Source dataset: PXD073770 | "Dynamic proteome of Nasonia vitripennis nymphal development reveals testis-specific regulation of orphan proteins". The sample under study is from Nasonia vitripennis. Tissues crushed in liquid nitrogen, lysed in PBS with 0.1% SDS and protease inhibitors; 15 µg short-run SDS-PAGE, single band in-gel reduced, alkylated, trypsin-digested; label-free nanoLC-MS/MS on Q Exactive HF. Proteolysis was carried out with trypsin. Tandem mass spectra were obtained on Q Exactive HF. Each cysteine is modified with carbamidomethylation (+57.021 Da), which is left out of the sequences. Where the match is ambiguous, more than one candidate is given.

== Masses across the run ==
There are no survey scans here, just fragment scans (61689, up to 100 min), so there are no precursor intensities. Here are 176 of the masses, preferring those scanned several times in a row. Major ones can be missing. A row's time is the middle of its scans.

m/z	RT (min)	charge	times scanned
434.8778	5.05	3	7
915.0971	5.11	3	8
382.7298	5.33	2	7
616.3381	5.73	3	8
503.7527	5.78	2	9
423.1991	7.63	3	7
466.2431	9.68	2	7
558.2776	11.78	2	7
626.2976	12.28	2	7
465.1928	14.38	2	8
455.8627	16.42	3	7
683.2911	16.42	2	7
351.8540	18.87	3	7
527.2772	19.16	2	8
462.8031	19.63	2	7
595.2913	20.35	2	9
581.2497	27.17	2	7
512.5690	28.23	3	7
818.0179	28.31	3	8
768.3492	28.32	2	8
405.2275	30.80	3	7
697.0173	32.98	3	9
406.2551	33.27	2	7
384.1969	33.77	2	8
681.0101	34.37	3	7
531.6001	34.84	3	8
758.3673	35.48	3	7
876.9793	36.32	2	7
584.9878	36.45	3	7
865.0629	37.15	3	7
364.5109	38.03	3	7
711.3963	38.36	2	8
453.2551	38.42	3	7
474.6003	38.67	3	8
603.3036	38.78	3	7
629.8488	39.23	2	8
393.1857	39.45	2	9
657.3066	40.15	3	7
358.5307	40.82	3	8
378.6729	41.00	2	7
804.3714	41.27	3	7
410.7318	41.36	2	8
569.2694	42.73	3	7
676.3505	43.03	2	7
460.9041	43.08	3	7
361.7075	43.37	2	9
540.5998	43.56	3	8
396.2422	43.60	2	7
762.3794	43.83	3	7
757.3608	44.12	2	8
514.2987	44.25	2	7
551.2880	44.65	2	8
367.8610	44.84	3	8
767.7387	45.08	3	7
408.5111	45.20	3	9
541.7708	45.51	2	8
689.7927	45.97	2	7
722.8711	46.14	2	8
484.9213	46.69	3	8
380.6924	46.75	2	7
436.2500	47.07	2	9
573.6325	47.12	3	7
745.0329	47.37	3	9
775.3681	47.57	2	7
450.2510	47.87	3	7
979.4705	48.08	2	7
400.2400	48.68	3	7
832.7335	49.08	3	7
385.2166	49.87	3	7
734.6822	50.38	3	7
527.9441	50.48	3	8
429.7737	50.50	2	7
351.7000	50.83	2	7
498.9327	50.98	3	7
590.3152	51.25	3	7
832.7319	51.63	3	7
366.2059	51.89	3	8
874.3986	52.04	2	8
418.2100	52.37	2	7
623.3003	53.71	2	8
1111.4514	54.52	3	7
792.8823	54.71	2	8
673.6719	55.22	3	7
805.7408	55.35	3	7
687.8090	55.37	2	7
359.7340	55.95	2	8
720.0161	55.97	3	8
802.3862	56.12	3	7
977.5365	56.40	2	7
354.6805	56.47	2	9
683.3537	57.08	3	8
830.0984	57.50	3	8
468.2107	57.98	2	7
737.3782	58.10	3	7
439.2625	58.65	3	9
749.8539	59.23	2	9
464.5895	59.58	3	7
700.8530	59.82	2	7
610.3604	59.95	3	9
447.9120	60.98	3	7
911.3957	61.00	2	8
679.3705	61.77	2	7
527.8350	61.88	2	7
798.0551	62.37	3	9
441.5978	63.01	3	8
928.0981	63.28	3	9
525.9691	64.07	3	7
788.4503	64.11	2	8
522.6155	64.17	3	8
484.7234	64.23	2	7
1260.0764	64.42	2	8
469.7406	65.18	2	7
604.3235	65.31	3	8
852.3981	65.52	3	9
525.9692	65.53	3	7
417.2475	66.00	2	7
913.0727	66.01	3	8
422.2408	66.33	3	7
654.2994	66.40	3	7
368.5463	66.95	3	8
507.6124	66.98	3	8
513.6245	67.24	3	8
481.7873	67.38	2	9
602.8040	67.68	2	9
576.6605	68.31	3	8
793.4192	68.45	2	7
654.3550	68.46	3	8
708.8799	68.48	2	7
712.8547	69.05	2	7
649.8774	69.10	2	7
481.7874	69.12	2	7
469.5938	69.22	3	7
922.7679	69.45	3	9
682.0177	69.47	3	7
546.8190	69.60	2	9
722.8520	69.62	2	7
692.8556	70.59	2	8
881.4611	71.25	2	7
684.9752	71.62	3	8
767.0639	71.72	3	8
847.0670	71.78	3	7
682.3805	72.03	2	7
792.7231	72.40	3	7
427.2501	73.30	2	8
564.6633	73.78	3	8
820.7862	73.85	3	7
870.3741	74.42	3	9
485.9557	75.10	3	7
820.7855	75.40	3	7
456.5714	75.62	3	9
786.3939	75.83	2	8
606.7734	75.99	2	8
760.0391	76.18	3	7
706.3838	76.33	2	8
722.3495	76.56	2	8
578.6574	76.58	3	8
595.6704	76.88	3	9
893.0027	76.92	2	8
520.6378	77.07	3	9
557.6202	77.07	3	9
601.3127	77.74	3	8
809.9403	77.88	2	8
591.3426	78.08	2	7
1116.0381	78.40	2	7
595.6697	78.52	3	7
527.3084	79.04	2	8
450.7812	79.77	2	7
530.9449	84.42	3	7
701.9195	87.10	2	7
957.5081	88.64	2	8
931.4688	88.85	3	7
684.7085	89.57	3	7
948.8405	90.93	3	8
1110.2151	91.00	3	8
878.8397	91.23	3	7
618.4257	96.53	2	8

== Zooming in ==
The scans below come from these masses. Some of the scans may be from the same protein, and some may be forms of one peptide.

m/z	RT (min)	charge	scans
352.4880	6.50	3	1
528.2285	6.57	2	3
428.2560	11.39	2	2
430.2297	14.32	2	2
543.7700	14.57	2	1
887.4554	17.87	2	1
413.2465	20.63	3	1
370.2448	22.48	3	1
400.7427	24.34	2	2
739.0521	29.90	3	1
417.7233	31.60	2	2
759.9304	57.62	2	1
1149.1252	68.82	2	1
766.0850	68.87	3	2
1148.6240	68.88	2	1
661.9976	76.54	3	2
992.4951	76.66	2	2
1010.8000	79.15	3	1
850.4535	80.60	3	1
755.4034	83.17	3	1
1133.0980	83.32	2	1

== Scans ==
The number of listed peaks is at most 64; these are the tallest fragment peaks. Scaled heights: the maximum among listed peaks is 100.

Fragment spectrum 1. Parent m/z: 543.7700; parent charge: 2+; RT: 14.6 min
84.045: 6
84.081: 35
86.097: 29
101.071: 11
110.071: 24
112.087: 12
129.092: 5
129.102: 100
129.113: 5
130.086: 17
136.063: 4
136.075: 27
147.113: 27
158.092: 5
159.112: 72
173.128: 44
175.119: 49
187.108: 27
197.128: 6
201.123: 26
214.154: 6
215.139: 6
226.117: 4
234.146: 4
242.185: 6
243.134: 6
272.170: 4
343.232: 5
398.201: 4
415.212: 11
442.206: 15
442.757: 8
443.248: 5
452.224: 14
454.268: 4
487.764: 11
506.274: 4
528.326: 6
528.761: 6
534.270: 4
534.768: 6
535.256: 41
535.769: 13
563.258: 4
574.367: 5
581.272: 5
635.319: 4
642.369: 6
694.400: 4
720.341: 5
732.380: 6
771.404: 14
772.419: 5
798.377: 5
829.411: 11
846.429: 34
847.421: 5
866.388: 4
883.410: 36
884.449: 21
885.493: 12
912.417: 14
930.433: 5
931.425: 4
Interpretation: SVYREYNR (almost certain)
Marked peaks:
84.045: 6 "imm(E-H2O)"
84.081: 35 "?"
86.097: 29 "?"
101.071: 11 "?"
110.071: 24 "?"
112.087: 12 "imm(R-NH3)"
129.092: 5 "?"
129.102: 100 "?"
129.113: 5 "imm(R)"
130.086: 17 "?"
136.063: 4 "?"
136.075: 27 "imm(Y)"
147.113: 27 "?"
158.092: 5 "y1-NH3"
159.112: 72 "a2"
173.128: 44 "?"
175.119: 49 "y1"
187.108: 27 "b2"
197.128: 6 "?"
201.123: 26 "?"
214.154: 6 "?"
215.139: 6 "?"
226.117: 4 "?"
234.146: 4 "?"
242.185: 6 "?"
243.134: 6 "?"
272.170: 4 "?"
343.232: 5 "?"
398.201: 4 "?"
415.212: 11 "?"
442.206: 15 "y6-NH3++"
442.757: 8 "?"
443.248: 5 "?"
452.224: 14 "y3"
454.268: 4 "?"
487.764: 11 "?"
506.274: 4 "b4"
528.326: 6 "?"
528.761: 6 "?"
534.270: 4 "?"
534.768: 6 "precursor-H2O++"
535.256: 41 "precursor-NH3++"
535.769: 13 "?"
563.258: 4 "y4-H2O"
574.367: 5 "?"
581.272: 5 "y4"
635.319: 4 "b5"
642.369: 6 "?"
694.400: 4 "?"
720.341: 5 "y5-NH3"
732.380: 6 "?"
771.404: 14 "?"
772.419: 5 "?"
798.377: 5 "b6"
829.411: 11 "?"
846.429: 34 "?"
847.421: 5 "?"
866.388: 4 "?"
883.410: 36 "y6-NH3"
884.449: 21 "?"
885.493: 12 "?"
912.417: 14 "b7"
930.433: 5 "?"
931.425: 4 "?"

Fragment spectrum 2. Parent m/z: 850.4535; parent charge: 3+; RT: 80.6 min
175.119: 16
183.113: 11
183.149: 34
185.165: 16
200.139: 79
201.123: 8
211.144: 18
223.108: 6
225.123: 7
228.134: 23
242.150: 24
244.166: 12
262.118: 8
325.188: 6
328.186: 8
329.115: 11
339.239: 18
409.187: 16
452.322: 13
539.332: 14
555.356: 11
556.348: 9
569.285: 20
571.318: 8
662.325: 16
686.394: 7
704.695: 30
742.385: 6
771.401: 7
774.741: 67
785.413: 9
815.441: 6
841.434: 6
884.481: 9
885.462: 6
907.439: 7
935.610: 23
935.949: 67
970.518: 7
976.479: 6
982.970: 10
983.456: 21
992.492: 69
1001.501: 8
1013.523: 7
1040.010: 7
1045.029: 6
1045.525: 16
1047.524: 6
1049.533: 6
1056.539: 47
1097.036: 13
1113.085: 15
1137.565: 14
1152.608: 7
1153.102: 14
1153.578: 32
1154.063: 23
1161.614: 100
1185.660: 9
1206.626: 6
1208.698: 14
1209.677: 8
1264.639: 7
Interpretation: NIPIKLGDFSVIDSEFSNIRER (highly likely)
Marked peaks:
175.119: 16 "y1"
183.113: 11 "?"
183.149: 34 "internal IP-CO"
185.165: 16 "?"
200.139: 79 "a2"
201.123: 8 "?"
211.144: 18 "internal IP"
223.108: 6 "?"
225.123: 7 "?"
228.134: 23 "b2"
242.150: 24 "?"
244.166: 12 "?"
262.118: 8 "?"
325.188: 6 "b3"
328.186: 8 "internal VID"
329.115: 11 "?"
339.239: 18 "internal PIK"
409.187: 16 "?"
452.322: 13 "internal IPIK"
539.332: 14 "?"
555.356: 11 "?"
556.348: 9 "?"
569.285: 20 "y9++"
571.318: 8 "?"
662.325: 16 "?"
686.394: 7 "?"
704.695: 30 "?"
742.385: 6 "y19+++"
771.401: 7 "?"
774.741: 67 "y20+++"
785.413: 9 "?"
815.441: 6 "?"
841.434: 6 "?"
884.481: 9 "?"
885.462: 6 "?"
907.439: 7 "y15++"
935.610: 23 "?"
935.949: 67 "y16++"
970.518: 7 "?"
976.479: 6 "?"
982.970: 10 "?"
983.456: 21 "?"
992.492: 69 "y17++"
1001.501: 8 "?"
1013.523: 7 "?"
1040.010: 7 "?"
1045.029: 6 "?"
1045.525: 16 "?"
1047.524: 6 "y18-H2O++"
1049.533: 6 "?"
1056.539: 47 "y18++"
1097.036: 13 "?"
1113.085: 15 "y19++"
1137.565: 14 "y9"
1152.608: 7 "y20-H2O++"
1153.102: 14 "y20-NH3++"
1153.578: 32 "?"
1154.063: 23 "?"
1161.614: 100 "y20++"
1185.660: 9 "?"
1206.626: 6 "?"
1208.698: 14 "?"
1209.677: 8 "?"
1264.639: 7 "?"

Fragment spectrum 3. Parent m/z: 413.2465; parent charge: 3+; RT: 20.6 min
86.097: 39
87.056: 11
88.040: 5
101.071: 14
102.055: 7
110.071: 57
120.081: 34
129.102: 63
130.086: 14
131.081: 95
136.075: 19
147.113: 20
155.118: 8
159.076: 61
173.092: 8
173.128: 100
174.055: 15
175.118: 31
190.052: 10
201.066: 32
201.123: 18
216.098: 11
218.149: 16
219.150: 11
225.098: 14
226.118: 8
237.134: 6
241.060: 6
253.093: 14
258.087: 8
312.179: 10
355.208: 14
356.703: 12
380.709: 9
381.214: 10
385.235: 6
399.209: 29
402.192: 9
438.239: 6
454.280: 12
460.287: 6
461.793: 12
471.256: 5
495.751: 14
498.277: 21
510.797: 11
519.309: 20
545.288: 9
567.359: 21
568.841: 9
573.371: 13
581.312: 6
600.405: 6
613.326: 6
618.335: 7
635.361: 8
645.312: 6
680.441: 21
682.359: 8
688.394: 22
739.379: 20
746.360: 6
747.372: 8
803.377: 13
Interpretation: TVDNKLLVHAK (almost certain)
Marked peaks:
86.097: 39 "imm(L/I)"
87.056: 11 "imm(N)"
88.040: 5 "imm(D)"
101.071: 14 "?"
102.055: 7 "?"
110.071: 57 "imm(H)"
120.081: 34 "?"
129.102: 63 "y1-H2O"
130.086: 14 "y1-NH3"
131.081: 95 "?"
136.075: 19 "?"
147.113: 20 "y1"
155.118: 8 "?"
159.076: 61 "?"
173.092: 8 "?"
173.128: 100 "a2"
174.055: 15 "?"
175.118: 31 "?"
190.052: 10 "?"
201.066: 32 "?"
201.123: 18 "b2"
216.098: 11 "?"
218.149: 16 "y2"
219.150: 11 "?"
225.098: 14 "?"
226.118: 8 "?"
237.134: 6 "?"
241.060: 6 "?"
253.093: 14 "?"
258.087: 8 "?"
312.179: 10 "?"
355.208: 14 "y3"
356.703: 12 "?"
380.709: 9 "?"
381.214: 10 "?"
385.235: 6 "?"
399.209: 29 "?"
402.192: 9 "?"
438.239: 6 "?"
454.280: 12 "y4"
460.287: 6 "?"
461.793: 12 "y8++"
471.256: 5 "internal DNKL"
495.751: 14 "?"
498.277: 21 "?"
510.797: 11 "b9++"
519.309: 20 "y9++"
545.288: 9 "?"
567.359: 21 "y5"
568.841: 9 "y10++"
573.371: 13 "?"
581.312: 6 "?"
600.405: 6 "?"
613.326: 6 "?"
618.335: 7 "?"
635.361: 8 "?"
645.312: 6 "?"
680.441: 21 "y6"
682.359: 8 "?"
688.394: 22 "?"
739.379: 20 "?"
746.360: 6 "?"
747.372: 8 "?"
803.377: 13 "?"

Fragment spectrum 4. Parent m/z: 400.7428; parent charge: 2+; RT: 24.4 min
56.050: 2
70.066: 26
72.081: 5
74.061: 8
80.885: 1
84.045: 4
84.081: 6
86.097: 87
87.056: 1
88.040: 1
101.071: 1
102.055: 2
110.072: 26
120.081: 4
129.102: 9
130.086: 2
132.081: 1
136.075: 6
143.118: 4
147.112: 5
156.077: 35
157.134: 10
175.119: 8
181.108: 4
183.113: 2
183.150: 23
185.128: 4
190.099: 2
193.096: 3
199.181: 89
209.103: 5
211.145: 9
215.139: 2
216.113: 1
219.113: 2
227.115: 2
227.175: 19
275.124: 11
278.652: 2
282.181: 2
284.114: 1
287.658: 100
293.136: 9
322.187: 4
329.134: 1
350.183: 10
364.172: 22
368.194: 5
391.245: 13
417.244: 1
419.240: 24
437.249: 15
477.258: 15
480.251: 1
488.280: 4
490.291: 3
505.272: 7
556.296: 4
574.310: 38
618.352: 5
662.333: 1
Interpretation: LIPIAHH (almost certain)
Marked peaks:
56.050: 2 "?"
70.066: 26 "imm(P)"
72.081: 5 "?"
74.061: 8 "?"
80.885: 1 "?"
84.045: 4 "?"
84.081: 6 "?"
86.097: 87 "imm(L/I)"
87.056: 1 "?"
88.040: 1 "?"
101.071: 1 "?"
102.055: 2 "?"
110.072: 26 "imm(H)"
120.081: 4 "?"
129.102: 9 "?"
130.086: 2 "?"
132.081: 1 "?"
136.075: 6 "?"
143.118: 4 "?"
147.112: 5 "?"
156.077: 35 "y1"
157.134: 10 "internal IA-CO"
175.119: 8 "?"
181.108: 4 "internal AH-CO"
183.113: 2 "?"
183.150: 23 "internal IP-CO"
185.128: 4 "internal IA"
190.099: 2 "?"
193.096: 3 "?"
199.181: 89 "a2"
209.103: 5 "internal AH"
211.145: 9 "internal IP"
215.139: 2 "?"
216.113: 1 "?"
219.113: 2 "?"
227.115: 2 "?"
227.175: 19 "b2"
275.124: 11 "y2-H2O"
278.652: 2 "?"
282.181: 2 "internal PIA"
284.114: 1 "?"
287.658: 100 "y5++"
293.136: 9 "y2"
322.187: 4 "internal IAH"
329.134: 1 "?"
350.183: 10 "?"
364.172: 22 "y3"
368.194: 5 "?"
391.245: 13 "?"
417.244: 1 "?"
419.240: 24 "internal PIAH"
437.249: 15 "?"
477.258: 15 "y4"
480.251: 1 "?"
488.280: 4 "?"
490.291: 3 "?"
505.272: 7 "?"
556.296: 4 "?"
574.310: 38 "y5"
618.352: 5 "?"
662.333: 1 "?"

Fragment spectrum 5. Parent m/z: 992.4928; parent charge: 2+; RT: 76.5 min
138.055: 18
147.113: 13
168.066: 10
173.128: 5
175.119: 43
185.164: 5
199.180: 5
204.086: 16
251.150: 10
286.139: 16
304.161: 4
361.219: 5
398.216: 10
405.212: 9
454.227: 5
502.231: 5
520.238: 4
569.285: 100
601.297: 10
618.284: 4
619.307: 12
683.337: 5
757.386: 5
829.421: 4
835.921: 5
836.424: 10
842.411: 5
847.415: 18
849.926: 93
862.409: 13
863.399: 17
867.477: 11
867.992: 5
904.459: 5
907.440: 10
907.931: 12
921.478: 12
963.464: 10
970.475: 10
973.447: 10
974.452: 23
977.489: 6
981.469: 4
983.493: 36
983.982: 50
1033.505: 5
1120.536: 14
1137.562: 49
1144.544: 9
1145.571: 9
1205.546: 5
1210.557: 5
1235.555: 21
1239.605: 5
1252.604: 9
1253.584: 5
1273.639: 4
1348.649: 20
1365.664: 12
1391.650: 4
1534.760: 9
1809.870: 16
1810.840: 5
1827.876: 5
Relative to scan 2, the neutral mass is about 565.37 Da lighter. Recurring here: scan 2's y1, y9, y9++ and y15++.
Interpretation: LGDFSVIDSEFSNIRER (almost certain)
Marked peaks:
138.055: 18 "?"
147.113: 13 "?"
168.066: 10 "?"
173.128: 5 "?"
175.119: 43 "y1"
185.164: 5 "?"
199.180: 5 "?"
204.086: 16 "?"
251.150: 10 "?"
286.139: 16 "b3"
304.161: 4 "y2"
361.219: 5 "?"
398.216: 10 "?"
405.212: 9 "?"
454.227: 5 "?"
502.231: 5 "b5-H2O"
520.238: 4 "b5"
569.285: 100 "y9++"
601.297: 10 "b6-H2O"
618.284: 4 "y10-NH3++"
619.307: 12 "b6"
683.337: 5 "y11++"
757.386: 5 "y6-NH3"
829.421: 4 "?"
835.921: 5 "?"
836.424: 10 "?"
842.411: 5 "?"
847.415: 18 "b8"
849.926: 93 "y14++"
862.409: 13 "?"
863.399: 17 "?"
867.477: 11 "?"
867.992: 5 "?"
904.459: 5 "y7-NH3"
907.440: 10 "y15++"
907.931: 12 "?"
921.478: 12 "y7"
963.464: 10 "?"
970.475: 10 "?"
973.447: 10 "?"
974.452: 23 "?"
977.489: 6 "?"
981.469: 4 "?"
983.493: 36 "precursor-H2O++"
983.982: 50 "precursor-NH3++"
1033.505: 5 "y8-NH3"
1120.536: 14 "y9-NH3"
1137.562: 49 "y9"
1144.544: 9 "?"
1145.571: 9 "?"
1205.546: 5 "?"
1210.557: 5 "b11"
1235.555: 21 "y10-NH3"
1239.605: 5 "?"
1252.604: 9 "y10"
1253.584: 5 "?"
1273.639: 4 "?"
1348.649: 20 "y11-NH3"
1365.664: 12 "y11"
1391.650: 4 "?"
1534.760: 9 "y13-NH3"
1809.870: 16 "b16"
1810.840: 5 "?"
1827.876: 5 "?"

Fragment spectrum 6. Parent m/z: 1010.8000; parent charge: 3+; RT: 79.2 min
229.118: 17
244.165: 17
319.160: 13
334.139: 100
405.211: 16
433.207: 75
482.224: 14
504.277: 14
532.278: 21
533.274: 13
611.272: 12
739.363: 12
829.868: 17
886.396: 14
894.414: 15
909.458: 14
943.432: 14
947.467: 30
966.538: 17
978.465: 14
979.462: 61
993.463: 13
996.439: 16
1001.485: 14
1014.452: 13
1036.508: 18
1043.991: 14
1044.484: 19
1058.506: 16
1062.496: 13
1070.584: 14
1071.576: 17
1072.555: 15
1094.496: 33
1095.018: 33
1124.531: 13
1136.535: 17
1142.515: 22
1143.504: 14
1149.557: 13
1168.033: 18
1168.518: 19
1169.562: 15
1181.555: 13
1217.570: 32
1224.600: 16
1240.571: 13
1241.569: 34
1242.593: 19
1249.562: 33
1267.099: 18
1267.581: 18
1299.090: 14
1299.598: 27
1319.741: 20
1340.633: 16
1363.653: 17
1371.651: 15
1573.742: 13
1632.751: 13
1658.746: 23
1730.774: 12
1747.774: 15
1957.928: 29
Interpretation: not identified

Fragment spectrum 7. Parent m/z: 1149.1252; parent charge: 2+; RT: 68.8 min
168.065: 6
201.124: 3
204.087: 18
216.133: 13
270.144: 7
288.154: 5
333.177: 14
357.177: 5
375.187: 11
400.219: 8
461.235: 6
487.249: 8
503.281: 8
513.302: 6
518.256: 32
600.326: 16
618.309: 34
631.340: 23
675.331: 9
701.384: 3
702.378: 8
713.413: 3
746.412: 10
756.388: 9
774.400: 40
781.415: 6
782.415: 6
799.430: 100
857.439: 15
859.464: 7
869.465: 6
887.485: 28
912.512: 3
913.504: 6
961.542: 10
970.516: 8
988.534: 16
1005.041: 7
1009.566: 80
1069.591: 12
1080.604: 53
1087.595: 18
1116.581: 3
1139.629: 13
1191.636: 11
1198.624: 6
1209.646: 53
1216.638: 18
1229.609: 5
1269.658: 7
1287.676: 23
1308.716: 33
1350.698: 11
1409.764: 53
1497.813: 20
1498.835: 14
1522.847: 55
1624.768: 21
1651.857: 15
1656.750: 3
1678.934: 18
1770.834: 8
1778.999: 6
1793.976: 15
Interpretation: SSLSKDGVLTVEAPLPALGQGEK isolated at M+1 (almost certain)
Marked peaks:
168.065: 6 "?"
201.124: 3 "internal SL"
204.087: 18 "?"
216.133: 13 "internal SK"
270.144: 7 "b3-H2O"
288.154: 5 "b3"
333.177: 14 "y3"
357.177: 5 "b4-H2O"
375.187: 11 "b4"
400.219: 8 "internal KDGV"
461.235: 6 "y4"
487.249: 8 "?"
503.281: 8 "b5"
513.302: 6 "?"
518.256: 32 "y5"
600.326: 16 "?"
618.309: 34 "b6"
631.340: 23 "y6"
675.331: 9 "b7"
701.384: 3 "?"
702.378: 8 "y7"
713.413: 3 "?"
746.412: 10 "?"
756.388: 9 "b8-H2O"
774.400: 40 "b8"
781.415: 6 "y8-H2O"
782.415: 6 "y8-H2O iso1"
799.430: 100 "y8"
857.439: 15 "?"
859.464: 7 "?"
869.465: 6 "b9-H2O"
887.485: 28 "b9"
912.512: 3 "y9"
913.504: 6 "?"
961.542: 10 "?"
970.516: 8 "b10-H2O"
988.534: 16 "b10"
1005.041: 7 "y20++"
1009.566: 80 "y10"
1069.591: 12 "b11-H2O"
1080.604: 53 "y11"
1087.595: 18 "b11"
1116.581: 3 "?"
1139.629: 13 "?"
1191.636: 11 "y12-H2O"
1198.624: 6 "b12-H2O"
1209.646: 53 "y12"
1216.638: 18 "b12"
1229.609: 5 "?"
1269.658: 7 "b13-H2O"
1287.676: 23 "b13"
1308.716: 33 "y13"
1350.698: 11 "?"
1409.764: 53 "y14"
1497.813: 20 "b15"
1498.835: 14 "?"
1522.847: 55 "y15"
1624.768: 21 "?"
1651.857: 15 "?"
1656.750: 3 "?"
1678.934: 18 "y17"
1770.834: 8 "?"
1778.999: 6 "b18"
1793.976: 15 "y18"

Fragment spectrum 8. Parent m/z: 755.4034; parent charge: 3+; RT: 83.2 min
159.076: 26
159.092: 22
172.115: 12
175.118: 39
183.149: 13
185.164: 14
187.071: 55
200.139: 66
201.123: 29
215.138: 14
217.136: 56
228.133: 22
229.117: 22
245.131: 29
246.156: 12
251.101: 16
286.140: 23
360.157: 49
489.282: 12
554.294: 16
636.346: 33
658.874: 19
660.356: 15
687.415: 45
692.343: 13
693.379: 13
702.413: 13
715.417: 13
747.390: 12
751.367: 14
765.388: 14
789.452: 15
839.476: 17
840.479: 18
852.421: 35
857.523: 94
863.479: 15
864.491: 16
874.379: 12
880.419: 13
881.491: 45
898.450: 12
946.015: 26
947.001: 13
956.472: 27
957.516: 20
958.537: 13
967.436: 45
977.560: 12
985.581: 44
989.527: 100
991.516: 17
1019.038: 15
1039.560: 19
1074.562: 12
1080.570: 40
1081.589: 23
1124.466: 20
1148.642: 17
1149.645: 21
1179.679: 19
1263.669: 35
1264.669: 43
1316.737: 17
Compared with scan 2, the neutral mass is about 285.15 Da lighter. Recurring here: that scan's b2 and y1. Shifted by that mass, divided by the ion's charge: scan 2's y9 to 852.421 (y7 here), y20++ to 1019.038 (y18++ here).
Interpretation: NIPIKLGDFSVIDSEFSNIR (highly likely)
Marked peaks:
159.076: 26 "?"
159.092: 22 "?"
172.115: 12 "?"
175.118: 39 "y1"
183.149: 13 "?"
185.164: 14 "?"
187.071: 55 "?"
200.139: 66 "a2"
201.123: 29 "?"
215.138: 14 "?"
217.136: 56 "?"
228.133: 22 "b2"
229.117: 22 "?"
245.131: 29 "?"
246.156: 12 "?"
251.101: 16 "?"
286.140: 23 "?"
360.157: 49 "?"
489.282: 12 "y4"
554.294: 16 "?"
636.346: 33 "y5"
658.874: 19 "?"
660.356: 15 "?"
687.415: 45 "?"
692.343: 13 "?"
693.379: 13 "?"
702.413: 13 "?"
715.417: 13 "?"
747.390: 12 "y6-H2O"
751.367: 14 "?"
765.388: 14 "y6"
789.452: 15 "?"
839.476: 17 "?"
840.479: 18 "?"
852.421: 35 "y7"
857.523: 94 "?"
863.479: 15 "?"
864.491: 16 "?"
874.379: 12 "?"
880.419: 13 "?"
881.491: 45 "?"
898.450: 12 "?"
946.015: 26 "?"
947.001: 13 "?"
956.472: 27 "?"
957.516: 20 "?"
958.537: 13 "?"
967.436: 45 "y8"
977.560: 12 "?"
985.581: 44 "?"
989.527: 100 "?"
991.516: 17 "?"
1019.038: 15 "y18++"
1039.560: 19 "?"
1074.562: 12 "?"
1080.570: 40 "?"
1081.589: 23 "?"
1124.466: 20 "?"
1148.642: 17 "?"
1149.645: 21 "?"
1179.679: 19 "?"
1263.669: 35 "?"
1264.669: 43 "?"
1316.737: 17 "?"
Apparently also in the isolation window: DAVSEGQFLHVLQHELTAIR (3+), giving 187.071 [b2], 286.140 [b3], 702.413 [y6], 839.476 [y7], 1179.679 [y10], 1316.737 [y11]

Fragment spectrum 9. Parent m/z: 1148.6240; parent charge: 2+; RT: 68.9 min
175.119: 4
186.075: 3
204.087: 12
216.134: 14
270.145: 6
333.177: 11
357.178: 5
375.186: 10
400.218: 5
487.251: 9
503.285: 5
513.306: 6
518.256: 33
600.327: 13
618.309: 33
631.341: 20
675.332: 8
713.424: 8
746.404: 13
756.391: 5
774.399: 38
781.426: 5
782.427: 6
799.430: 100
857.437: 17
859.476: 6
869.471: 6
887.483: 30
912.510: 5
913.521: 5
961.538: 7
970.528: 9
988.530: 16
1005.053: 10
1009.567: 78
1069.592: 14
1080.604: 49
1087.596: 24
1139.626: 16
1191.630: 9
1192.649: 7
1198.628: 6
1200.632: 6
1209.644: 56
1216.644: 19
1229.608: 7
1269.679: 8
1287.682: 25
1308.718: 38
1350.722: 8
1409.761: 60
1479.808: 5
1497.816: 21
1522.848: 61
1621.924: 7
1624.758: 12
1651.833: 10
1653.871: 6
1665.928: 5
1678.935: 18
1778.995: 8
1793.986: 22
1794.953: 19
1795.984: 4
Interpretation: SSLSKDGVLTVEAPLPALGQGEK (almost certain)
Marked peaks:
175.119: 4 "?"
186.075: 3 "?"
204.087: 12 "?"
216.134: 14 "internal SK"
270.145: 6 "b3-H2O"
333.177: 11 "y3"
357.178: 5 "b4-H2O"
375.186: 10 "b4"
400.218: 5 "internal KDGV"
487.251: 9 "?"
503.285: 5 "b5"
513.306: 6 "?"
518.256: 33 "y5"
600.327: 13 "?"
618.309: 33 "b6"
631.341: 20 "y6"
675.332: 8 "b7"
713.424: 8 "?"
746.404: 13 "a8"
756.391: 5 "b8-H2O"
774.399: 38 "b8"
781.426: 5 "y8-H2O"
782.427: 6 "?"
799.430: 100 "y8"
857.437: 17 "?"
859.476: 6 "?"
869.471: 6 "b9-H2O"
887.483: 30 "b9"
912.510: 5 "y9"
913.521: 5 "y9 iso1"
961.538: 7 "y19++"
970.528: 9 "b10-H2O"
988.530: 16 "b10"
1005.053: 10 "y20++"
1009.567: 78 "y10"
1069.592: 14 "b11-H2O"
1080.604: 49 "y11"
1087.596: 24 "b11"
1139.626: 16 "precursor-H2O++"
1191.630: 9 "y12-H2O"
1192.649: 7 "?"
1198.628: 6 "b12-H2O"
1200.632: 6 "?"
1209.644: 56 "y12"
1216.644: 19 "b12"
1229.608: 7 "?"
1269.679: 8 "b13-H2O"
1287.682: 25 "b13"
1308.718: 38 "y13"
1350.722: 8 "?"
1409.761: 60 "y14"
1479.808: 5 "b15-H2O"
1497.816: 21 "b15"
1522.848: 61 "y15"
1621.924: 7 "y16"
1624.758: 12 "?"
1651.833: 10 "?"
1653.871: 6 "?"
1665.928: 5 "b17"
1678.935: 18 "y17"
1778.995: 8 "b18"
1793.986: 22 "y18"
1794.953: 19 "?"
1795.984: 4 "?"

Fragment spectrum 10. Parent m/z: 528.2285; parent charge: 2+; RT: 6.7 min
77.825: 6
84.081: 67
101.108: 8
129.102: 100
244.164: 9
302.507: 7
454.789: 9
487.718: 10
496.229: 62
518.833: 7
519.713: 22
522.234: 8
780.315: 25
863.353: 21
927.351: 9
Interpretation: KM[+15.9949]EEEMSR (highly likely)
Marked peaks:
77.825: 6 "?"
84.081: 67 "imm(K-NH3)"
101.108: 8 "a1"
129.102: 100 "?"
244.164: 9 "?"
302.507: 7 "?"
454.789: 9 "?"
487.718: 10 "?"
496.229: 62 "precursor-CH4SO++"
518.833: 7 "?"
519.713: 22 "precursor-NH3++"
522.234: 8 "y4"
780.315: 25 "y6"
863.353: 21 "y7-CH4SO"
927.351: 9 "y7"

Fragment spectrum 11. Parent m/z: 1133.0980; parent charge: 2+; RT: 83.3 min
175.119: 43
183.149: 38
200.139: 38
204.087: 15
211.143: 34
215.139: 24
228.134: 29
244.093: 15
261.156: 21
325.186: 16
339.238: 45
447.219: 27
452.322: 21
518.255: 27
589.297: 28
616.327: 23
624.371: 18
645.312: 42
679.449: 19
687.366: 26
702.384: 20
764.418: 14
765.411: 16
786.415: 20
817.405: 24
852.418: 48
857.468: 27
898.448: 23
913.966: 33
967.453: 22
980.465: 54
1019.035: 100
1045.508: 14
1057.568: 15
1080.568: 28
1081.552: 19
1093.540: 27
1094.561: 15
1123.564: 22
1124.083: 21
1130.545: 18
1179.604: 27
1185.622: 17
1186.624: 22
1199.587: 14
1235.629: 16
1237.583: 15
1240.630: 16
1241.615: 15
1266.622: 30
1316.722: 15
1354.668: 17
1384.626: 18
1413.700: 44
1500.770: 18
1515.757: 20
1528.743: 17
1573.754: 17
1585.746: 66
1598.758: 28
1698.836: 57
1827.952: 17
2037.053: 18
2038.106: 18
Interpretation: NIPIKLGDFSVIDSEFSNIR isolated at M+1 (almost certain)
Marked peaks:
175.119: 43 "y1"
183.149: 38 "?"
200.139: 38 "a2"
204.087: 15 "?"
211.143: 34 "?"
215.139: 24 "?"
228.134: 29 "b2"
244.093: 15 "?"
261.156: 21 "?"
325.186: 16 "b3"
339.238: 45 "internal PIK"
447.219: 27 "?"
452.322: 21 "internal IPIK"
518.255: 27 "?"
589.297: 28 "?"
616.327: 23 "?"
624.371: 18 "internal PIKLGD"
645.312: 42 "?"
679.449: 19 "b6"
687.366: 26 "?"
702.384: 20 "?"
764.418: 14 "?"
765.411: 16 "?"
786.415: 20 "?"
817.405: 24 "?"
852.418: 48 "y7"
857.468: 27 "?"
898.448: 23 "?"
913.966: 33 "y16++"
967.453: 22 "y8"
980.465: 54 "?"
1019.035: 100 "y18++"
1045.508: 14 "?"
1057.568: 15 "?"
1080.568: 28 "?"
1081.552: 19 "?"
1093.540: 27 "?"
1094.561: 15 "?"
1123.564: 22 "?"
1124.083: 21 "precursor-NH3++"
1130.545: 18 "?"
1179.604: 27 "y10"
1185.622: 17 "?"
1186.624: 22 "?"
1199.587: 14 "?"
1235.629: 16 "?"
1237.583: 15 "?"
1240.630: 16 "?"
1241.615: 15 "?"
1266.622: 30 "y11"
1316.722: 15 "?"
1354.668: 17 "?"
1384.626: 18 "?"
1413.700: 44 "y12"
1500.770: 18 "?"
1515.757: 20 "?"
1528.743: 17 "?"
1573.754: 17 "?"
1585.746: 66 "y14"
1598.758: 28 "?"
1698.836: 57 "y15"
1827.952: 17 "?"
2037.053: 18 "y18"
2038.106: 18 "?"

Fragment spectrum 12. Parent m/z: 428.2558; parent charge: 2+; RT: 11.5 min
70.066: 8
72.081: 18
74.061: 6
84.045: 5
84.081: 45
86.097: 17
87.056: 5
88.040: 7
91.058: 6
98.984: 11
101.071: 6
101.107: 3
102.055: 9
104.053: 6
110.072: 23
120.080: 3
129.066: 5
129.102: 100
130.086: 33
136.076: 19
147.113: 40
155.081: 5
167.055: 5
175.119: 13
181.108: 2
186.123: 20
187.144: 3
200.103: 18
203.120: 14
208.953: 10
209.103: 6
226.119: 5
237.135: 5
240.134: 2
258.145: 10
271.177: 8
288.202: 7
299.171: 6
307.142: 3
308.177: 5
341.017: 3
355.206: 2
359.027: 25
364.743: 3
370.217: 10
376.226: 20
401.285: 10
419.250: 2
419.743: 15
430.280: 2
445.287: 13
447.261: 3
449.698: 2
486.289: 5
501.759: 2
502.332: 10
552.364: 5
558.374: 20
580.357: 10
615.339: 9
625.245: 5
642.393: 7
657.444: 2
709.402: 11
Interpretation: NVRPLEK (highly likely)
Marked peaks:
70.066: 8 "imm(P)"
72.081: 18 "imm(V)"
74.061: 6 "?"
84.045: 5 "imm(E-H2O)"
84.081: 45 "imm(K-NH3)"
86.097: 17 "imm(L/I)"
87.056: 5 "a1"
88.040: 7 "?"
91.058: 6 "?"
98.984: 11 "?"
101.071: 6 "?"
101.107: 3 "imm(K)"
102.055: 9 "imm(E)"
104.053: 6 "?"
110.072: 23 "?"
120.080: 3 "?"
129.066: 5 "?"
129.102: 100 "y1-H2O"
130.086: 33 "y1-NH3"
136.076: 19 "?"
147.113: 40 "y1"
155.081: 5 "?"
167.055: 5 "?"
175.119: 13 "?"
181.108: 2 "?"
186.123: 20 "a2"
187.144: 3 "?"
200.103: 18 "?"
203.120: 14 "?"
208.953: 10 "?"
209.103: 6 "?"
226.119: 5 "?"
237.135: 5 "?"
240.134: 2 "?"
258.145: 10 "y2-H2O"
271.177: 8 "?"
288.202: 7 "?"
299.171: 6 "?"
307.142: 3 "?"
308.177: 5 "?"
341.017: 3 "?"
355.206: 2 "b6++"
359.027: 25 "?"
364.743: 3 "?"
370.217: 10 "b3"
376.226: 20 "?"
401.285: 10 "?"
419.250: 2 "precursor-H2O++"
419.743: 15 "precursor-NH3++"
430.280: 2 "?"
445.287: 13 "?"
447.261: 3 "?"
449.698: 2 "?"
486.289: 5 "y4"
501.759: 2 "?"
502.332: 10 "?"
552.364: 5 "a5"
558.374: 20 "?"
580.357: 10 "b5"
615.339: 9 "?"
625.245: 5 "?"
642.393: 7 "y5"
657.444: 2 "?"
709.402: 11 "b6"

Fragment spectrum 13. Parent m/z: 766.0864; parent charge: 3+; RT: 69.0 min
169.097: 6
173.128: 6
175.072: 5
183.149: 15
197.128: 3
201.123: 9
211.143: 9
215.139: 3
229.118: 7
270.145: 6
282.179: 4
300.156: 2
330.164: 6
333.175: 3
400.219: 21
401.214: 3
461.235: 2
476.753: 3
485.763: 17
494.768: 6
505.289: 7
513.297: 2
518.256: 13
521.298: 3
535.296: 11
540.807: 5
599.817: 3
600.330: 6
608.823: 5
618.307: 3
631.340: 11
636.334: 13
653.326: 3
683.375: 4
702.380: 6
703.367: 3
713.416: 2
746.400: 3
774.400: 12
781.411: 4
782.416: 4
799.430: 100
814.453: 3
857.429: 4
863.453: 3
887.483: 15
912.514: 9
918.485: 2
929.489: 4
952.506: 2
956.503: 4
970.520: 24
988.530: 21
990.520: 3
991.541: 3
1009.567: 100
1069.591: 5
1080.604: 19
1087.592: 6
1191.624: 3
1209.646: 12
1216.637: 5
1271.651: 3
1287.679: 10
Same neutral mass as scan 9, in a different charge state and at about the same time. Shared peaks include that scan's y3, y5, y6, y8, y9, y10, y11 and y12.
Interpretation: SSLSKDGVLTVEAPLPALGQGEK (almost certain)
Marked peaks:
169.097: 6 "internal AP"
173.128: 6 "internal SL-CO"
175.072: 5 "b2"
183.149: 15 "internal PL-CO"
197.128: 3 "internal LT-H2O"
201.123: 9 "internal SL"
211.143: 9 "internal PL"
215.139: 3 "internal LT"
229.118: 7 "internal VE"
270.145: 6 "b3-H2O"
282.179: 4 "internal APL"
300.156: 2 "internal VEA"
330.164: 6 "internal TVE"
333.175: 3 "y3"
400.219: 21 "y8++"
401.214: 3 "?"
461.235: 2 "y4"
476.753: 3 "?"
485.763: 17 "b10-H2O++"
494.768: 6 "b10++"
505.289: 7 "y10++"
513.297: 2 "?"
518.256: 13 "y5"
521.298: 3 "?"
535.296: 11 "b11-H2O++"
540.807: 5 "y11++"
599.817: 3 "b12-H2O++"
600.330: 6 "?"
608.823: 5 "b12++"
618.307: 3 "b6"
631.340: 11 "y6"
636.334: 13 "?"
653.326: 3 "?"
683.375: 4 "?"
702.380: 6 "y7"
703.367: 3 "?"
713.416: 2 "?"
746.400: 3 "a8"
774.400: 12 "b8"
781.411: 4 "?"
782.416: 4 "?"
799.430: 100 "y8"
814.453: 3 "?"
857.429: 4 "?"
863.453: 3 "?"
887.483: 15 "b9"
912.514: 9 "y9"
918.485: 2 "?"
929.489: 4 "?"
952.506: 2 "?"
956.503: 4 "?"
970.520: 24 "b10-H2O"
988.530: 21 "b10"
990.520: 3 "?"
991.541: 3 "?"
1009.567: 100 "y10"
1069.591: 5 "b11-H2O"
1080.604: 19 "y11"
1087.592: 6 "b11"
1191.624: 3 "?"
1209.646: 12 "y12"
1216.637: 5 "b12"
1271.651: 3 "?"
1287.679: 10 "b13"

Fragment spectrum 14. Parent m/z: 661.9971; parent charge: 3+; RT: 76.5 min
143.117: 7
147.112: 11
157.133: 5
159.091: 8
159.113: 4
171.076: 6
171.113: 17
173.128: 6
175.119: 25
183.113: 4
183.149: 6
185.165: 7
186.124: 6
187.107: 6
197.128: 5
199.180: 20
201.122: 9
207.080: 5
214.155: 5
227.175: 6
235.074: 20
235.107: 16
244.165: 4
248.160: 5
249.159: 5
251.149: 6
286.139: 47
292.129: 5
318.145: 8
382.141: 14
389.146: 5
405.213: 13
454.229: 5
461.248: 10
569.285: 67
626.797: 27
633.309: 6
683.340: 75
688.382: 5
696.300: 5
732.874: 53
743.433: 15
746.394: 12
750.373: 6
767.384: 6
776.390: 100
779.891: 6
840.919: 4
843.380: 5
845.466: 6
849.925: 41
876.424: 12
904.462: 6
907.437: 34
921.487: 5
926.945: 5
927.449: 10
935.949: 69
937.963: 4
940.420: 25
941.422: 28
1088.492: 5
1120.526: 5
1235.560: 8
The same neutral mass as scan 5, at another charge and at about the same time. Shared peaks include that scan's b3, y1, y7, y9++, y11++, y14++ and y15++.
Interpretation: LGDFSVIDSEFSNIRER (almost certain)
Marked peaks:
143.117: 7 "a2"
147.112: 11 "?"
157.133: 5 "?"
159.091: 8 "?"
159.113: 4 "internal SV-CO"
171.076: 6 "?"
171.113: 17 "b2"
173.128: 6 "?"
175.119: 25 "y1"
183.113: 4 "?"
183.149: 6 "?"
185.165: 7 "?"
186.124: 6 "?"
187.107: 6 "internal SV"
197.128: 5 "?"
199.180: 20 "?"
201.122: 9 "?"
207.080: 5 "?"
214.155: 5 "?"
227.175: 6 "?"
235.074: 20 "?"
235.107: 16 "internal FS"
244.165: 4 "?"
248.160: 5 "?"
249.159: 5 "?"
251.149: 6 "?"
286.139: 47 "b3"
292.129: 5 "?"
318.145: 8 "?"
382.141: 14 "?"
389.146: 5 "?"
405.213: 13 "?"
454.229: 5 "?"
461.248: 10 "y7++"
569.285: 67 "y9++"
626.797: 27 "y10++"
633.309: 6 "?"
683.340: 75 "y11++"
688.382: 5 "?"
696.300: 5 "?"
732.874: 53 "y12++"
743.433: 15 "?"
746.394: 12 "?"
750.373: 6 "?"
767.384: 6 "y13-H2O++"
776.390: 100 "y13++"
779.891: 6 "?"
840.919: 4 "b15++"
843.380: 5 "?"
845.466: 6 "?"
849.925: 41 "y14++"
876.424: 12 "?"
904.462: 6 "y7-NH3"
907.437: 34 "y15++"
921.487: 5 "y7"
926.945: 5 "y16-H2O++"
927.449: 10 "y16-H2O++ iso1"
935.949: 69 "y16++"
937.963: 4 "?"
940.420: 25 "?"
941.422: 28 "?"
1088.492: 5 "?"
1120.526: 5 "y9-NH3"
1235.560: 8 "y10-NH3"

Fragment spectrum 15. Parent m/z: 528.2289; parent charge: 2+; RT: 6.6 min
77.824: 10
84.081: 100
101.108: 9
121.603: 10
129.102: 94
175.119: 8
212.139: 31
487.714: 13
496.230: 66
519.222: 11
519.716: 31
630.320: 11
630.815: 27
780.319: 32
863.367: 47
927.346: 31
Interpretation: KM[+15.9949]EEEMSR (highly likely)
Marked peaks:
77.824: 10 "?"
84.081: 100 "imm(K-NH3)"
101.108: 9 "a1"
121.603: 10 "?"
129.102: 94 "?"
175.119: 8 "y1"
212.139: 31 "b2-CH4SO"
487.714: 13 "?"
496.230: 66 "precursor-CH4SO++"
519.222: 11 "precursor-H2O++"
519.716: 31 "precursor-NH3++"
630.320: 11 "?"
630.815: 27 "?"
780.319: 32 "y6"
863.367: 47 "?"
927.346: 31 "y7"

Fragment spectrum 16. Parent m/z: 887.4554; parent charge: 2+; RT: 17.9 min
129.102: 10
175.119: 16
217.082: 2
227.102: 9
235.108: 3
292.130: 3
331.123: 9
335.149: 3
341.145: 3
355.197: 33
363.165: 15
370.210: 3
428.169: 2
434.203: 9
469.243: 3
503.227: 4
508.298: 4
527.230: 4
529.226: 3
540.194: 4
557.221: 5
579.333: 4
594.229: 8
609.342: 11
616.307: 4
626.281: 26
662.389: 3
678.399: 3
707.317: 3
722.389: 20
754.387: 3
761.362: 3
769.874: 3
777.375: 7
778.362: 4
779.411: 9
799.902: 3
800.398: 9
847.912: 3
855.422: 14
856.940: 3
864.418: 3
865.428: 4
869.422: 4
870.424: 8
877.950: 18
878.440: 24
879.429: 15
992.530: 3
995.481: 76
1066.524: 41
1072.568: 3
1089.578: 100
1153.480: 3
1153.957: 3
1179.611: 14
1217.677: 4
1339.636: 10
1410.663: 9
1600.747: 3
Interpretation: SENPEKPGQEVAPVHR (highly likely)
Marked peaks:
129.102: 10 "?"
175.119: 16 "y1"
217.082: 2 "b2"
227.102: 9 "?"
235.108: 3 "?"
292.130: 3 "?"
331.123: 9 "b3"
335.149: 3 "?"
341.145: 3 "internal ENP"
355.197: 33 "internal PEK"
363.165: 15 "?"
370.210: 3 "?"
428.169: 2 "?"
434.203: 9 "?"
469.243: 3 "internal NPEK"
503.227: 4 "?"
508.298: 4 "y4"
527.230: 4 "?"
529.226: 3 "a5"
540.194: 4 "b5-NH3"
557.221: 5 "b5"
579.333: 4 "y5"
594.229: 8 "?"
609.342: 11 "y11++"
616.307: 4 "?"
626.281: 26 "?"
662.389: 3 "?"
678.399: 3 "y6"
707.317: 3 "?"
722.389: 20 "y13++"
754.387: 3 "?"
761.362: 3 "?"
769.874: 3 "?"
777.375: 7 "?"
778.362: 4 "?"
779.411: 9 "y14++"
799.902: 3 "?"
800.398: 9 "b15++"
847.912: 3 "?"
855.422: 14 "?"
856.940: 3 "?"
864.418: 3 "?"
865.428: 4 "?"
869.422: 4 "?"
870.424: 8 "?"
877.950: 18 "?"
878.440: 24 "precursor-H2O++"
879.429: 15 "?"
992.530: 3 "y9"
995.481: 76 "?"
1066.524: 41 "?"
1072.568: 3 "y10-NH3"
1089.578: 100 "y10"
1153.480: 3 "?"
1153.957: 3 "?"
1179.611: 14 "?"
1217.677: 4 "y11"
1339.636: 10 "?"
1410.663: 9 "?"
1600.747: 3 "?"

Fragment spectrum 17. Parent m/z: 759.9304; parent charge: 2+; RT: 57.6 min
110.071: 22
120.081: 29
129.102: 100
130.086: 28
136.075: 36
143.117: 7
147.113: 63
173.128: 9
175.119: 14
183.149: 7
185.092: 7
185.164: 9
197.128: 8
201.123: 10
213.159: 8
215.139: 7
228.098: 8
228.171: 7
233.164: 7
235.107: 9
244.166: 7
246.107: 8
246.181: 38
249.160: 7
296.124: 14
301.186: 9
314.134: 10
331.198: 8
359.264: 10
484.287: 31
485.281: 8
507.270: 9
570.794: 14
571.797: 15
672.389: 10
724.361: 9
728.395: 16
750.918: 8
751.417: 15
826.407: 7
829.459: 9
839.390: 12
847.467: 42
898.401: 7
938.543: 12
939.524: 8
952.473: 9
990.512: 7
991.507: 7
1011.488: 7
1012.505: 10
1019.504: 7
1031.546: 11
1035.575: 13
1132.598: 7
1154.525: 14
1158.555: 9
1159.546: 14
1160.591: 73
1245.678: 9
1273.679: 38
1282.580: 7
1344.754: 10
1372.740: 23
Interpretation: RVIDLYSPSEIVK (almost certain)
Marked peaks:
110.071: 22 "?"
120.081: 29 "?"
129.102: 100 "y1-H2O"
130.086: 28 "y1-NH3"
136.075: 36 "imm(Y)"
143.117: 7 "?"
147.113: 63 "y1"
173.128: 9 "?"
175.119: 14 "?"
183.149: 7 "?"
185.092: 7 "internal SP"
185.164: 9 "internal VI-CO"
197.128: 8 "?"
201.123: 10 "?"
213.159: 8 "internal VI"
215.139: 7 "?"
228.098: 8 "?"
228.171: 7 "y2-H2O"
233.164: 7 "?"
235.107: 9 "?"
244.166: 7 "?"
246.107: 8 "?"
246.181: 38 "y2"
249.160: 7 "?"
296.124: 14 "internal PSE-H2O"
301.186: 9 "?"
314.134: 10 "internal PSE"
331.198: 8 "?"
359.264: 10 "y3"
484.287: 31 "b4"
485.281: 8 "?"
507.270: 9 "b9-H2O++"
570.794: 14 "?"
571.797: 15 "b10-H2O++"
672.389: 10 "y6"
724.361: 9 "?"
728.395: 16 "?"
750.918: 8 "precursor-H2O++"
751.417: 15 "precursor-NH3++"
826.407: 7 "?"
829.459: 9 "b7-H2O"
839.390: 12 "?"
847.467: 42 "b7"
898.401: 7 "?"
938.543: 12 "?"
939.524: 8 "?"
952.473: 9 "?"
990.512: 7 "?"
991.507: 7 "?"
1011.488: 7 "?"
1012.505: 10 "?"
1019.504: 7 "?"
1031.546: 11 "b9"
1035.575: 13 "y9"
1132.598: 7 "y10-H2O"
1154.525: 14 "?"
1158.555: 9 "?"
1159.546: 14 "?"
1160.591: 73 "b10"
1245.678: 9 "y11-H2O"
1273.679: 38 "b11"
1282.580: 7 "?"
1344.754: 10 "y12-H2O"
1372.740: 23 "b12"

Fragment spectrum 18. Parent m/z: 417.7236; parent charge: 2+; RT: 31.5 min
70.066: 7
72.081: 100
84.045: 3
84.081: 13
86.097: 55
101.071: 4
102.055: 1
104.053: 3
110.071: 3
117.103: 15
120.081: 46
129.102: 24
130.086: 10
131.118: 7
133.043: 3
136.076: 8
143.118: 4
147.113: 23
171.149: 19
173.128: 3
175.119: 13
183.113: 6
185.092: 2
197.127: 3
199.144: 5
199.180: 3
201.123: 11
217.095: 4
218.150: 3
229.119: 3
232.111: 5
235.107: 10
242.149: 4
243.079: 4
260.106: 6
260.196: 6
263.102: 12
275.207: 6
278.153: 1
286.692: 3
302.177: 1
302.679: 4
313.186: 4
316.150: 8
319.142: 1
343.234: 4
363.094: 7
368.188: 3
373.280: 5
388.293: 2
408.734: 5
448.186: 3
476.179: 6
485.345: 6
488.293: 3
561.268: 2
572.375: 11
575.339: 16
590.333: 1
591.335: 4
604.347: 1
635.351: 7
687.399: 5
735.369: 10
Interpretation: VCSDLLK (almost certain)
Marked peaks:
70.066: 7 "?"
72.081: 100 "imm(V)"
84.045: 3 "?"
84.081: 13 "imm(K-NH3)"
86.097: 55 "imm(L/I)"
101.071: 4 "?"
102.055: 1 "?"
104.053: 3 "?"
110.071: 3 "?"
117.103: 15 "?"
120.081: 46 "?"
129.102: 24 "y1-H2O"
130.086: 10 "y1-NH3"
131.118: 7 "?"
133.043: 3 "imm(C(cam))"
136.076: 8 "?"
143.118: 4 "?"
147.113: 23 "y1"
171.149: 19 "?"
173.128: 3 "?"
175.119: 13 "?"
183.113: 6 "?"
185.092: 2 "?"
197.127: 3 "?"
199.144: 5 "?"
199.180: 3 "?"
201.123: 11 "internal DL-CO"
217.095: 4 "?"
218.150: 3 "?"
229.119: 3 "internal DL"
232.111: 5 "a2"
235.107: 10 "?"
242.149: 4 "?"
243.079: 4 "?"
260.106: 6 "b2"
260.196: 6 "y2"
263.102: 12 "?"
275.207: 6 "?"
278.153: 1 "?"
286.692: 3 "?"
302.177: 1 "?"
302.679: 4 "?"
313.186: 4 "?"
316.150: 8 "internal SDL"
319.142: 1 "a3"
343.234: 4 "?"
363.094: 7 "internal CSD"
368.188: 3 "y6++"
373.280: 5 "y3"
388.293: 2 "?"
408.734: 5 "?"
448.186: 3 "?"
476.179: 6 "internal CSDL"
485.345: 6 "?"
488.293: 3 "?"
561.268: 2 "?"
572.375: 11 "?"
575.339: 16 "y5"
590.333: 1 "?"
591.335: 4 "?"
604.347: 1 "?"
635.351: 7 "?"
687.399: 5 "?"
735.369: 10 "y6"

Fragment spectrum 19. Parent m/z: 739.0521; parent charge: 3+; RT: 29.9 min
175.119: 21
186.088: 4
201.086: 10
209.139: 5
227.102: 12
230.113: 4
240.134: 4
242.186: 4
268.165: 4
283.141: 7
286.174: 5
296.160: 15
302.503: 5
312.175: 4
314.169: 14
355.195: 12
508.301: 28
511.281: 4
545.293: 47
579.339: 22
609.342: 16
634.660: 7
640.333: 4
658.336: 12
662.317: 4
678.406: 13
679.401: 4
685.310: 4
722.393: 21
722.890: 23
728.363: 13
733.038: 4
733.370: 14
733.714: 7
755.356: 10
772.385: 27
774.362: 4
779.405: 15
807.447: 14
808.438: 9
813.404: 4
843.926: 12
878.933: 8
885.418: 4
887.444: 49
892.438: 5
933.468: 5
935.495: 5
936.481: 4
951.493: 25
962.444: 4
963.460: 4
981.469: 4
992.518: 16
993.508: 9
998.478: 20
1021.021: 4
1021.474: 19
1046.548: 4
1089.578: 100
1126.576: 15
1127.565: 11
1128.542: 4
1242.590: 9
Against scan 16, this peptide measures about 441.24 Da heavier. Shared peaks include scan 16's y4, y5, y6, y9, y10, y11++, y13++ and y14++. Moved by the same mass, divided by the ion's charge: scan 16's b2 to 658.336 (b6 here), b5 to 998.478 (b9 here), b15++ to 1021.021 (b19++ here).
Interpretation: [+42.0106]-ASLKSENPEKPGQEVAPVHR (almost certain)
Marked peaks:
175.119: 21 "y1"
186.088: 4 "internal GQ"
201.086: 10 "b2"
209.139: 5 "?"
227.102: 12 "internal PE"
230.113: 4 "?"
240.134: 4 "?"
242.186: 4 "internal LK"
268.165: 4 "internal VAP"
283.141: 7 "internal PGQ"
286.174: 5 "a3"
296.160: 15 "b3-H2O"
302.503: 5 "?"
312.175: 4 "y2"
314.169: 14 "b3"
355.195: 12 "internal PEK"
508.301: 28 "y4"
511.281: 4 "b5-H2O"
545.293: 47 "y10++"
579.339: 22 "y5"
609.342: 16 "y11++"
634.660: 7 "?"
640.333: 4 "b6-H2O"
658.336: 12 "b6"
662.317: 4 "?"
678.406: 13 "y6"
679.401: 4 "?"
685.310: 4 "?"
722.393: 21 "y13++"
722.890: 23 "y13++ iso1"
728.363: 13 "?"
733.038: 4 "precursor-H2O+++"
733.370: 14 "precursor-NH3+++"
733.714: 7 "?"
755.356: 10 "b7-NH3"
772.385: 27 "b7"
774.362: 4 "?"
779.405: 15 "y14++"
807.447: 14 "y7"
808.438: 9 "?"
813.404: 4 "?"
843.926: 12 "y15++"
878.933: 8 "y16-NH3++"
885.418: 4 "?"
887.444: 49 "y16++"
892.438: 5 "?"
933.468: 5 "?"
935.495: 5 "y8"
936.481: 4 "?"
951.493: 25 "y17++"
962.444: 4 "?"
963.460: 4 "?"
981.469: 4 "b9-NH3"
992.518: 16 "y9"
993.508: 9 "?"
998.478: 20 "b9"
1021.021: 4 "b19++"
1021.474: 19 "?"
1046.548: 4 "?"
1089.578: 100 "y10"
1126.576: 15 "b10"
1127.565: 11 "?"
1128.542: 4 "?"
1242.590: 9 "?"

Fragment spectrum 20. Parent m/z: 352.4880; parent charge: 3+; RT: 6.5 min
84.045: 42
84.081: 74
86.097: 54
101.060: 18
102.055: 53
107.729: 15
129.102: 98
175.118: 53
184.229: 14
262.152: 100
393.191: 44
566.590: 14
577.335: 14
Interpretation: KM[+15.9949]EEEMSR (highly likely) or KMEEEM[+15.9949]SR (less likely)
Localization is not certain.
Marked peaks under the best match:
84.045: 42 "imm(E-H2O)"
84.081: 74 "imm(K-NH3)"
86.097: 54 "?"
101.060: 18 "?"
102.055: 53 "imm(E)"
107.729: 15 "?"
129.102: 98 "?"
175.118: 53 "y1"
184.229: 14 "?"
262.152: 100 "y2"
393.191: 44 "y3"
566.590: 14 "?"
577.335: 14 "?"

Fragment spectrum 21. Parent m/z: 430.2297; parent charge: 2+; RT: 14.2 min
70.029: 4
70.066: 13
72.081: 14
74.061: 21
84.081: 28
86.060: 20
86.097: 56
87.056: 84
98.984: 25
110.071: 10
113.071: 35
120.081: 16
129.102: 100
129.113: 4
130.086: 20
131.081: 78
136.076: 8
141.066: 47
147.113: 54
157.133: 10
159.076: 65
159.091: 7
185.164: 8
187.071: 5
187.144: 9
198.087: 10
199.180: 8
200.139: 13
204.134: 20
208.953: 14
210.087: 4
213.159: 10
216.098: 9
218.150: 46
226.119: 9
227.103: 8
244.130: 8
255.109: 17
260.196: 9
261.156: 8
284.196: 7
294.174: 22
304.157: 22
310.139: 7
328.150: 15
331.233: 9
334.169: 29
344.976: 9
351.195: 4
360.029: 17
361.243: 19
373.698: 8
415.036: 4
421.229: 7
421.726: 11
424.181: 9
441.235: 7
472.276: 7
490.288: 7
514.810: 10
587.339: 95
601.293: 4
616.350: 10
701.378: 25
Interpretation: GTNPETIK (almost certain)
Marked peaks:
70.029: 4 "?"
70.066: 13 "imm(P)"
72.081: 14 "?"
74.061: 21 "imm(T)"
84.081: 28 "imm(K-NH3)"
86.060: 20 "?"
86.097: 56 "imm(L/I)"
87.056: 84 "imm(N)"
98.984: 25 "?"
110.071: 10 "?"
113.071: 35 "?"
120.081: 16 "?"
129.102: 100 "y1-H2O"
129.113: 4 "?"
130.086: 20 "y1-NH3"
131.081: 78 "a2"
136.076: 8 "?"
141.066: 47 "b2-H2O"
147.113: 54 "y1"
157.133: 10 "?"
159.076: 65 "b2"
159.091: 7 "?"
185.164: 8 "?"
187.071: 5 "?"
187.144: 9 "?"
198.087: 10 "internal TN-H2O"
199.180: 8 "?"
200.139: 13 "?"
204.134: 20 "?"
208.953: 14 "?"
210.087: 4 "?"
213.159: 10 "?"
216.098: 9 "internal TN"
218.150: 46 "?"
226.119: 9 "?"
227.103: 8 "internal PE"
244.130: 8 "?"
255.109: 17 "b3-H2O"
260.196: 9 "y2"
261.156: 8 "?"
284.196: 7 "?"
294.174: 22 "y5++"
304.157: 22 "?"
310.139: 7 "internal PET-H2O"
328.150: 15 "internal PET"
331.233: 9 "?"
334.169: 29 "?"
344.976: 9 "?"
351.195: 4 "y6++"
360.029: 17 "?"
361.243: 19 "y3"
373.698: 8 "?"
415.036: 4 "?"
421.229: 7 "precursor-H2O++"
421.726: 11 "?"
424.181: 9 "?"
441.235: 7 "internal PETI"
472.276: 7 "y4-H2O"
490.288: 7 "y4"
514.810: 10 "?"
587.339: 95 "y5"
601.293: 4 "?"
616.350: 10 "?"
701.378: 25 "y6"

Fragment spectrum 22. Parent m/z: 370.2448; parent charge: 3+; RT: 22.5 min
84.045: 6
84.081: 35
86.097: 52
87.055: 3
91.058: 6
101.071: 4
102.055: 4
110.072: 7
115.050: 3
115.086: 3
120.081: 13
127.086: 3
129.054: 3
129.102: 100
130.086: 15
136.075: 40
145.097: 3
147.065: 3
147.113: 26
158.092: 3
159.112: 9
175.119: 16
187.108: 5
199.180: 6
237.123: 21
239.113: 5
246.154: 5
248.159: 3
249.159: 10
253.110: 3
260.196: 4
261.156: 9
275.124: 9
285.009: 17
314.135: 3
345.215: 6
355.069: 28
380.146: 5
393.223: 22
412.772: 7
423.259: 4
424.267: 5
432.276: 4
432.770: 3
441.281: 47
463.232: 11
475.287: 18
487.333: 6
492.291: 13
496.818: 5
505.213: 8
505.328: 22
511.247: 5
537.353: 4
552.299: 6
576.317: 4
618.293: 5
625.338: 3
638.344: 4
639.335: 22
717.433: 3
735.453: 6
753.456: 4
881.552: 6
Interpretation: VKGPIRIPTK (almost certain)
Marked peaks:
84.045: 6 "?"
84.081: 35 "imm(K-NH3)"
86.097: 52 "imm(L/I)"
87.055: 3 "?"
91.058: 6 "?"
101.071: 4 "?"
102.055: 4 "?"
110.072: 7 "?"
115.050: 3 "?"
115.086: 3 "?"
120.081: 13 "?"
127.086: 3 "?"
129.054: 3 "?"
129.102: 100 "y1-H2O"
130.086: 15 "y1-NH3"
136.075: 40 "?"
145.097: 3 "?"
147.065: 3 "?"
147.113: 26 "y1"
158.092: 3 "?"
159.112: 9 "?"
175.119: 16 "?"
187.108: 5 "?"
199.180: 6 "?"
237.123: 21 "?"
239.113: 5 "?"
246.154: 5 "?"
248.159: 3 "y2"
249.159: 10 "?"
253.110: 3 "?"
260.196: 4 "?"
261.156: 9 "?"
275.124: 9 "?"
285.009: 17 "?"
314.135: 3 "?"
345.215: 6 "y3"
355.069: 28 "?"
380.146: 5 "?"
393.223: 22 "?"
412.772: 7 "y7++"
423.259: 4 "?"
424.267: 5 "internal GPIR"
432.276: 4 "y8-H2O++"
432.770: 3 "y8-NH3++"
441.281: 47 "y8++"
463.232: 11 "?"
475.287: 18 "?"
487.333: 6 "?"
492.291: 13 "?"
496.818: 5 "y9-NH3++"
505.213: 8 "?"
505.328: 22 "y9++"
511.247: 5 "?"
537.353: 4 "?"
552.299: 6 "?"
576.317: 4 "?"
618.293: 5 "?"
625.338: 3 "?"
638.344: 4 "?"
639.335: 22 "?"
717.433: 3 "?"
735.453: 6 "?"
753.456: 4 "?"
881.552: 6 "y8"

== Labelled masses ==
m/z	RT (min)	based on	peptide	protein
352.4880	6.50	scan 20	KM[+15.9949]EEEMSR (site uncertain)	SHSP domain-containing protein (A0A7M7LVB7)
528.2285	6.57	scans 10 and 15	KM[+15.9949]EEEMSR	SHSP domain-containing protein (A0A7M7LVB7)
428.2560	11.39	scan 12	NVRPLEK	Small ribosomal subunit protein uS10 (A0A7M7G722)
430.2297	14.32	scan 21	GTNPETIK	SHSP domain-containing protein (A0A7M7LVB7)
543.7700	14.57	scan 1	SVYREYNR	SHSP domain-containing protein (A0A7M7LVB7)
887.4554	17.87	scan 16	SENPEKPGQEVAPVHR	Small ribosomal subunit protein uS10 (A0A7M7G722)
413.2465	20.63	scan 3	TVDNKLLVHAK	SHSP domain-containing protein (A0A7M7LVB7)
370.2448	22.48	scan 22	VKGPIRIPTK	Small ribosomal subunit protein uS10 (A0A7M7G722)
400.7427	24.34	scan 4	LIPIAHH	SHSP domain-containing protein (A0A7M7LVB7)
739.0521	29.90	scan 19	[+42.0106]-ASLKSENPEKPGQEVAPVHR	Small ribosomal subunit protein uS10 (A0A7M7G722)
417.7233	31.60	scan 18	VCSDLLK	Small ribosomal subunit protein uS10 (A0A7M7G722)
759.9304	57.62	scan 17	RVIDLYSPSEIVK	Small ribosomal subunit protein uS10 (A0A7M7G722)
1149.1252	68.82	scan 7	SSLSKDGVLTVEAPLPALGQGEK isolated at M+1	SHSP domain-containing protein (A0A7M7LVB7)
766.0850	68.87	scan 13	SSLSKDGVLTVEAPLPALGQGEK	SHSP domain-containing protein (A0A7M7LVB7)
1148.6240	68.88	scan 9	SSLSKDGVLTVEAPLPALGQGEK	SHSP domain-containing protein (A0A7M7LVB7)
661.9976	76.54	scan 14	LGDFSVIDSEFSNIRER	SHSP domain-containing protein (A0A7M7LVB7)
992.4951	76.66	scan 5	LGDFSVIDSEFSNIRER	SHSP domain-containing protein (A0A7M7LVB7)
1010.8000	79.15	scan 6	unknown	-
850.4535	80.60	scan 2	NIPIKLGDFSVIDSEFSNIRER	SHSP domain-containing protein (A0A7M7LVB7)
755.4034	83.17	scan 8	NIPIKLGDFSVIDSEFSNIR	SHSP domain-containing protein (A0A7M7LVB7)
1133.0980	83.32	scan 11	NIPIKLGDFSVIDSEFSNIR isolated at M+1	SHSP domain-containing protein (A0A7M7LVB7)

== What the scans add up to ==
- Scans 1, 2, 3, 4, 5, 7, 8, 9, 10, 11, 13, 14, 15, 20 and 21: 9 peptides of SHSP domain-containing protein (100118750, A0A7M7LVB7). These scans cover residues 9-30, 37-44, 160-170, 179-186 and 193-230 of its 230 residues.
- Scans 12, 16, 17, 18, 19 and 22: 6 peptides of Small ribosomal subunit protein uS10 (100115087, A0A7M7G722). These scans cover residues 2-21, 30-43, 52-61 and 89-101 of its 121 residues.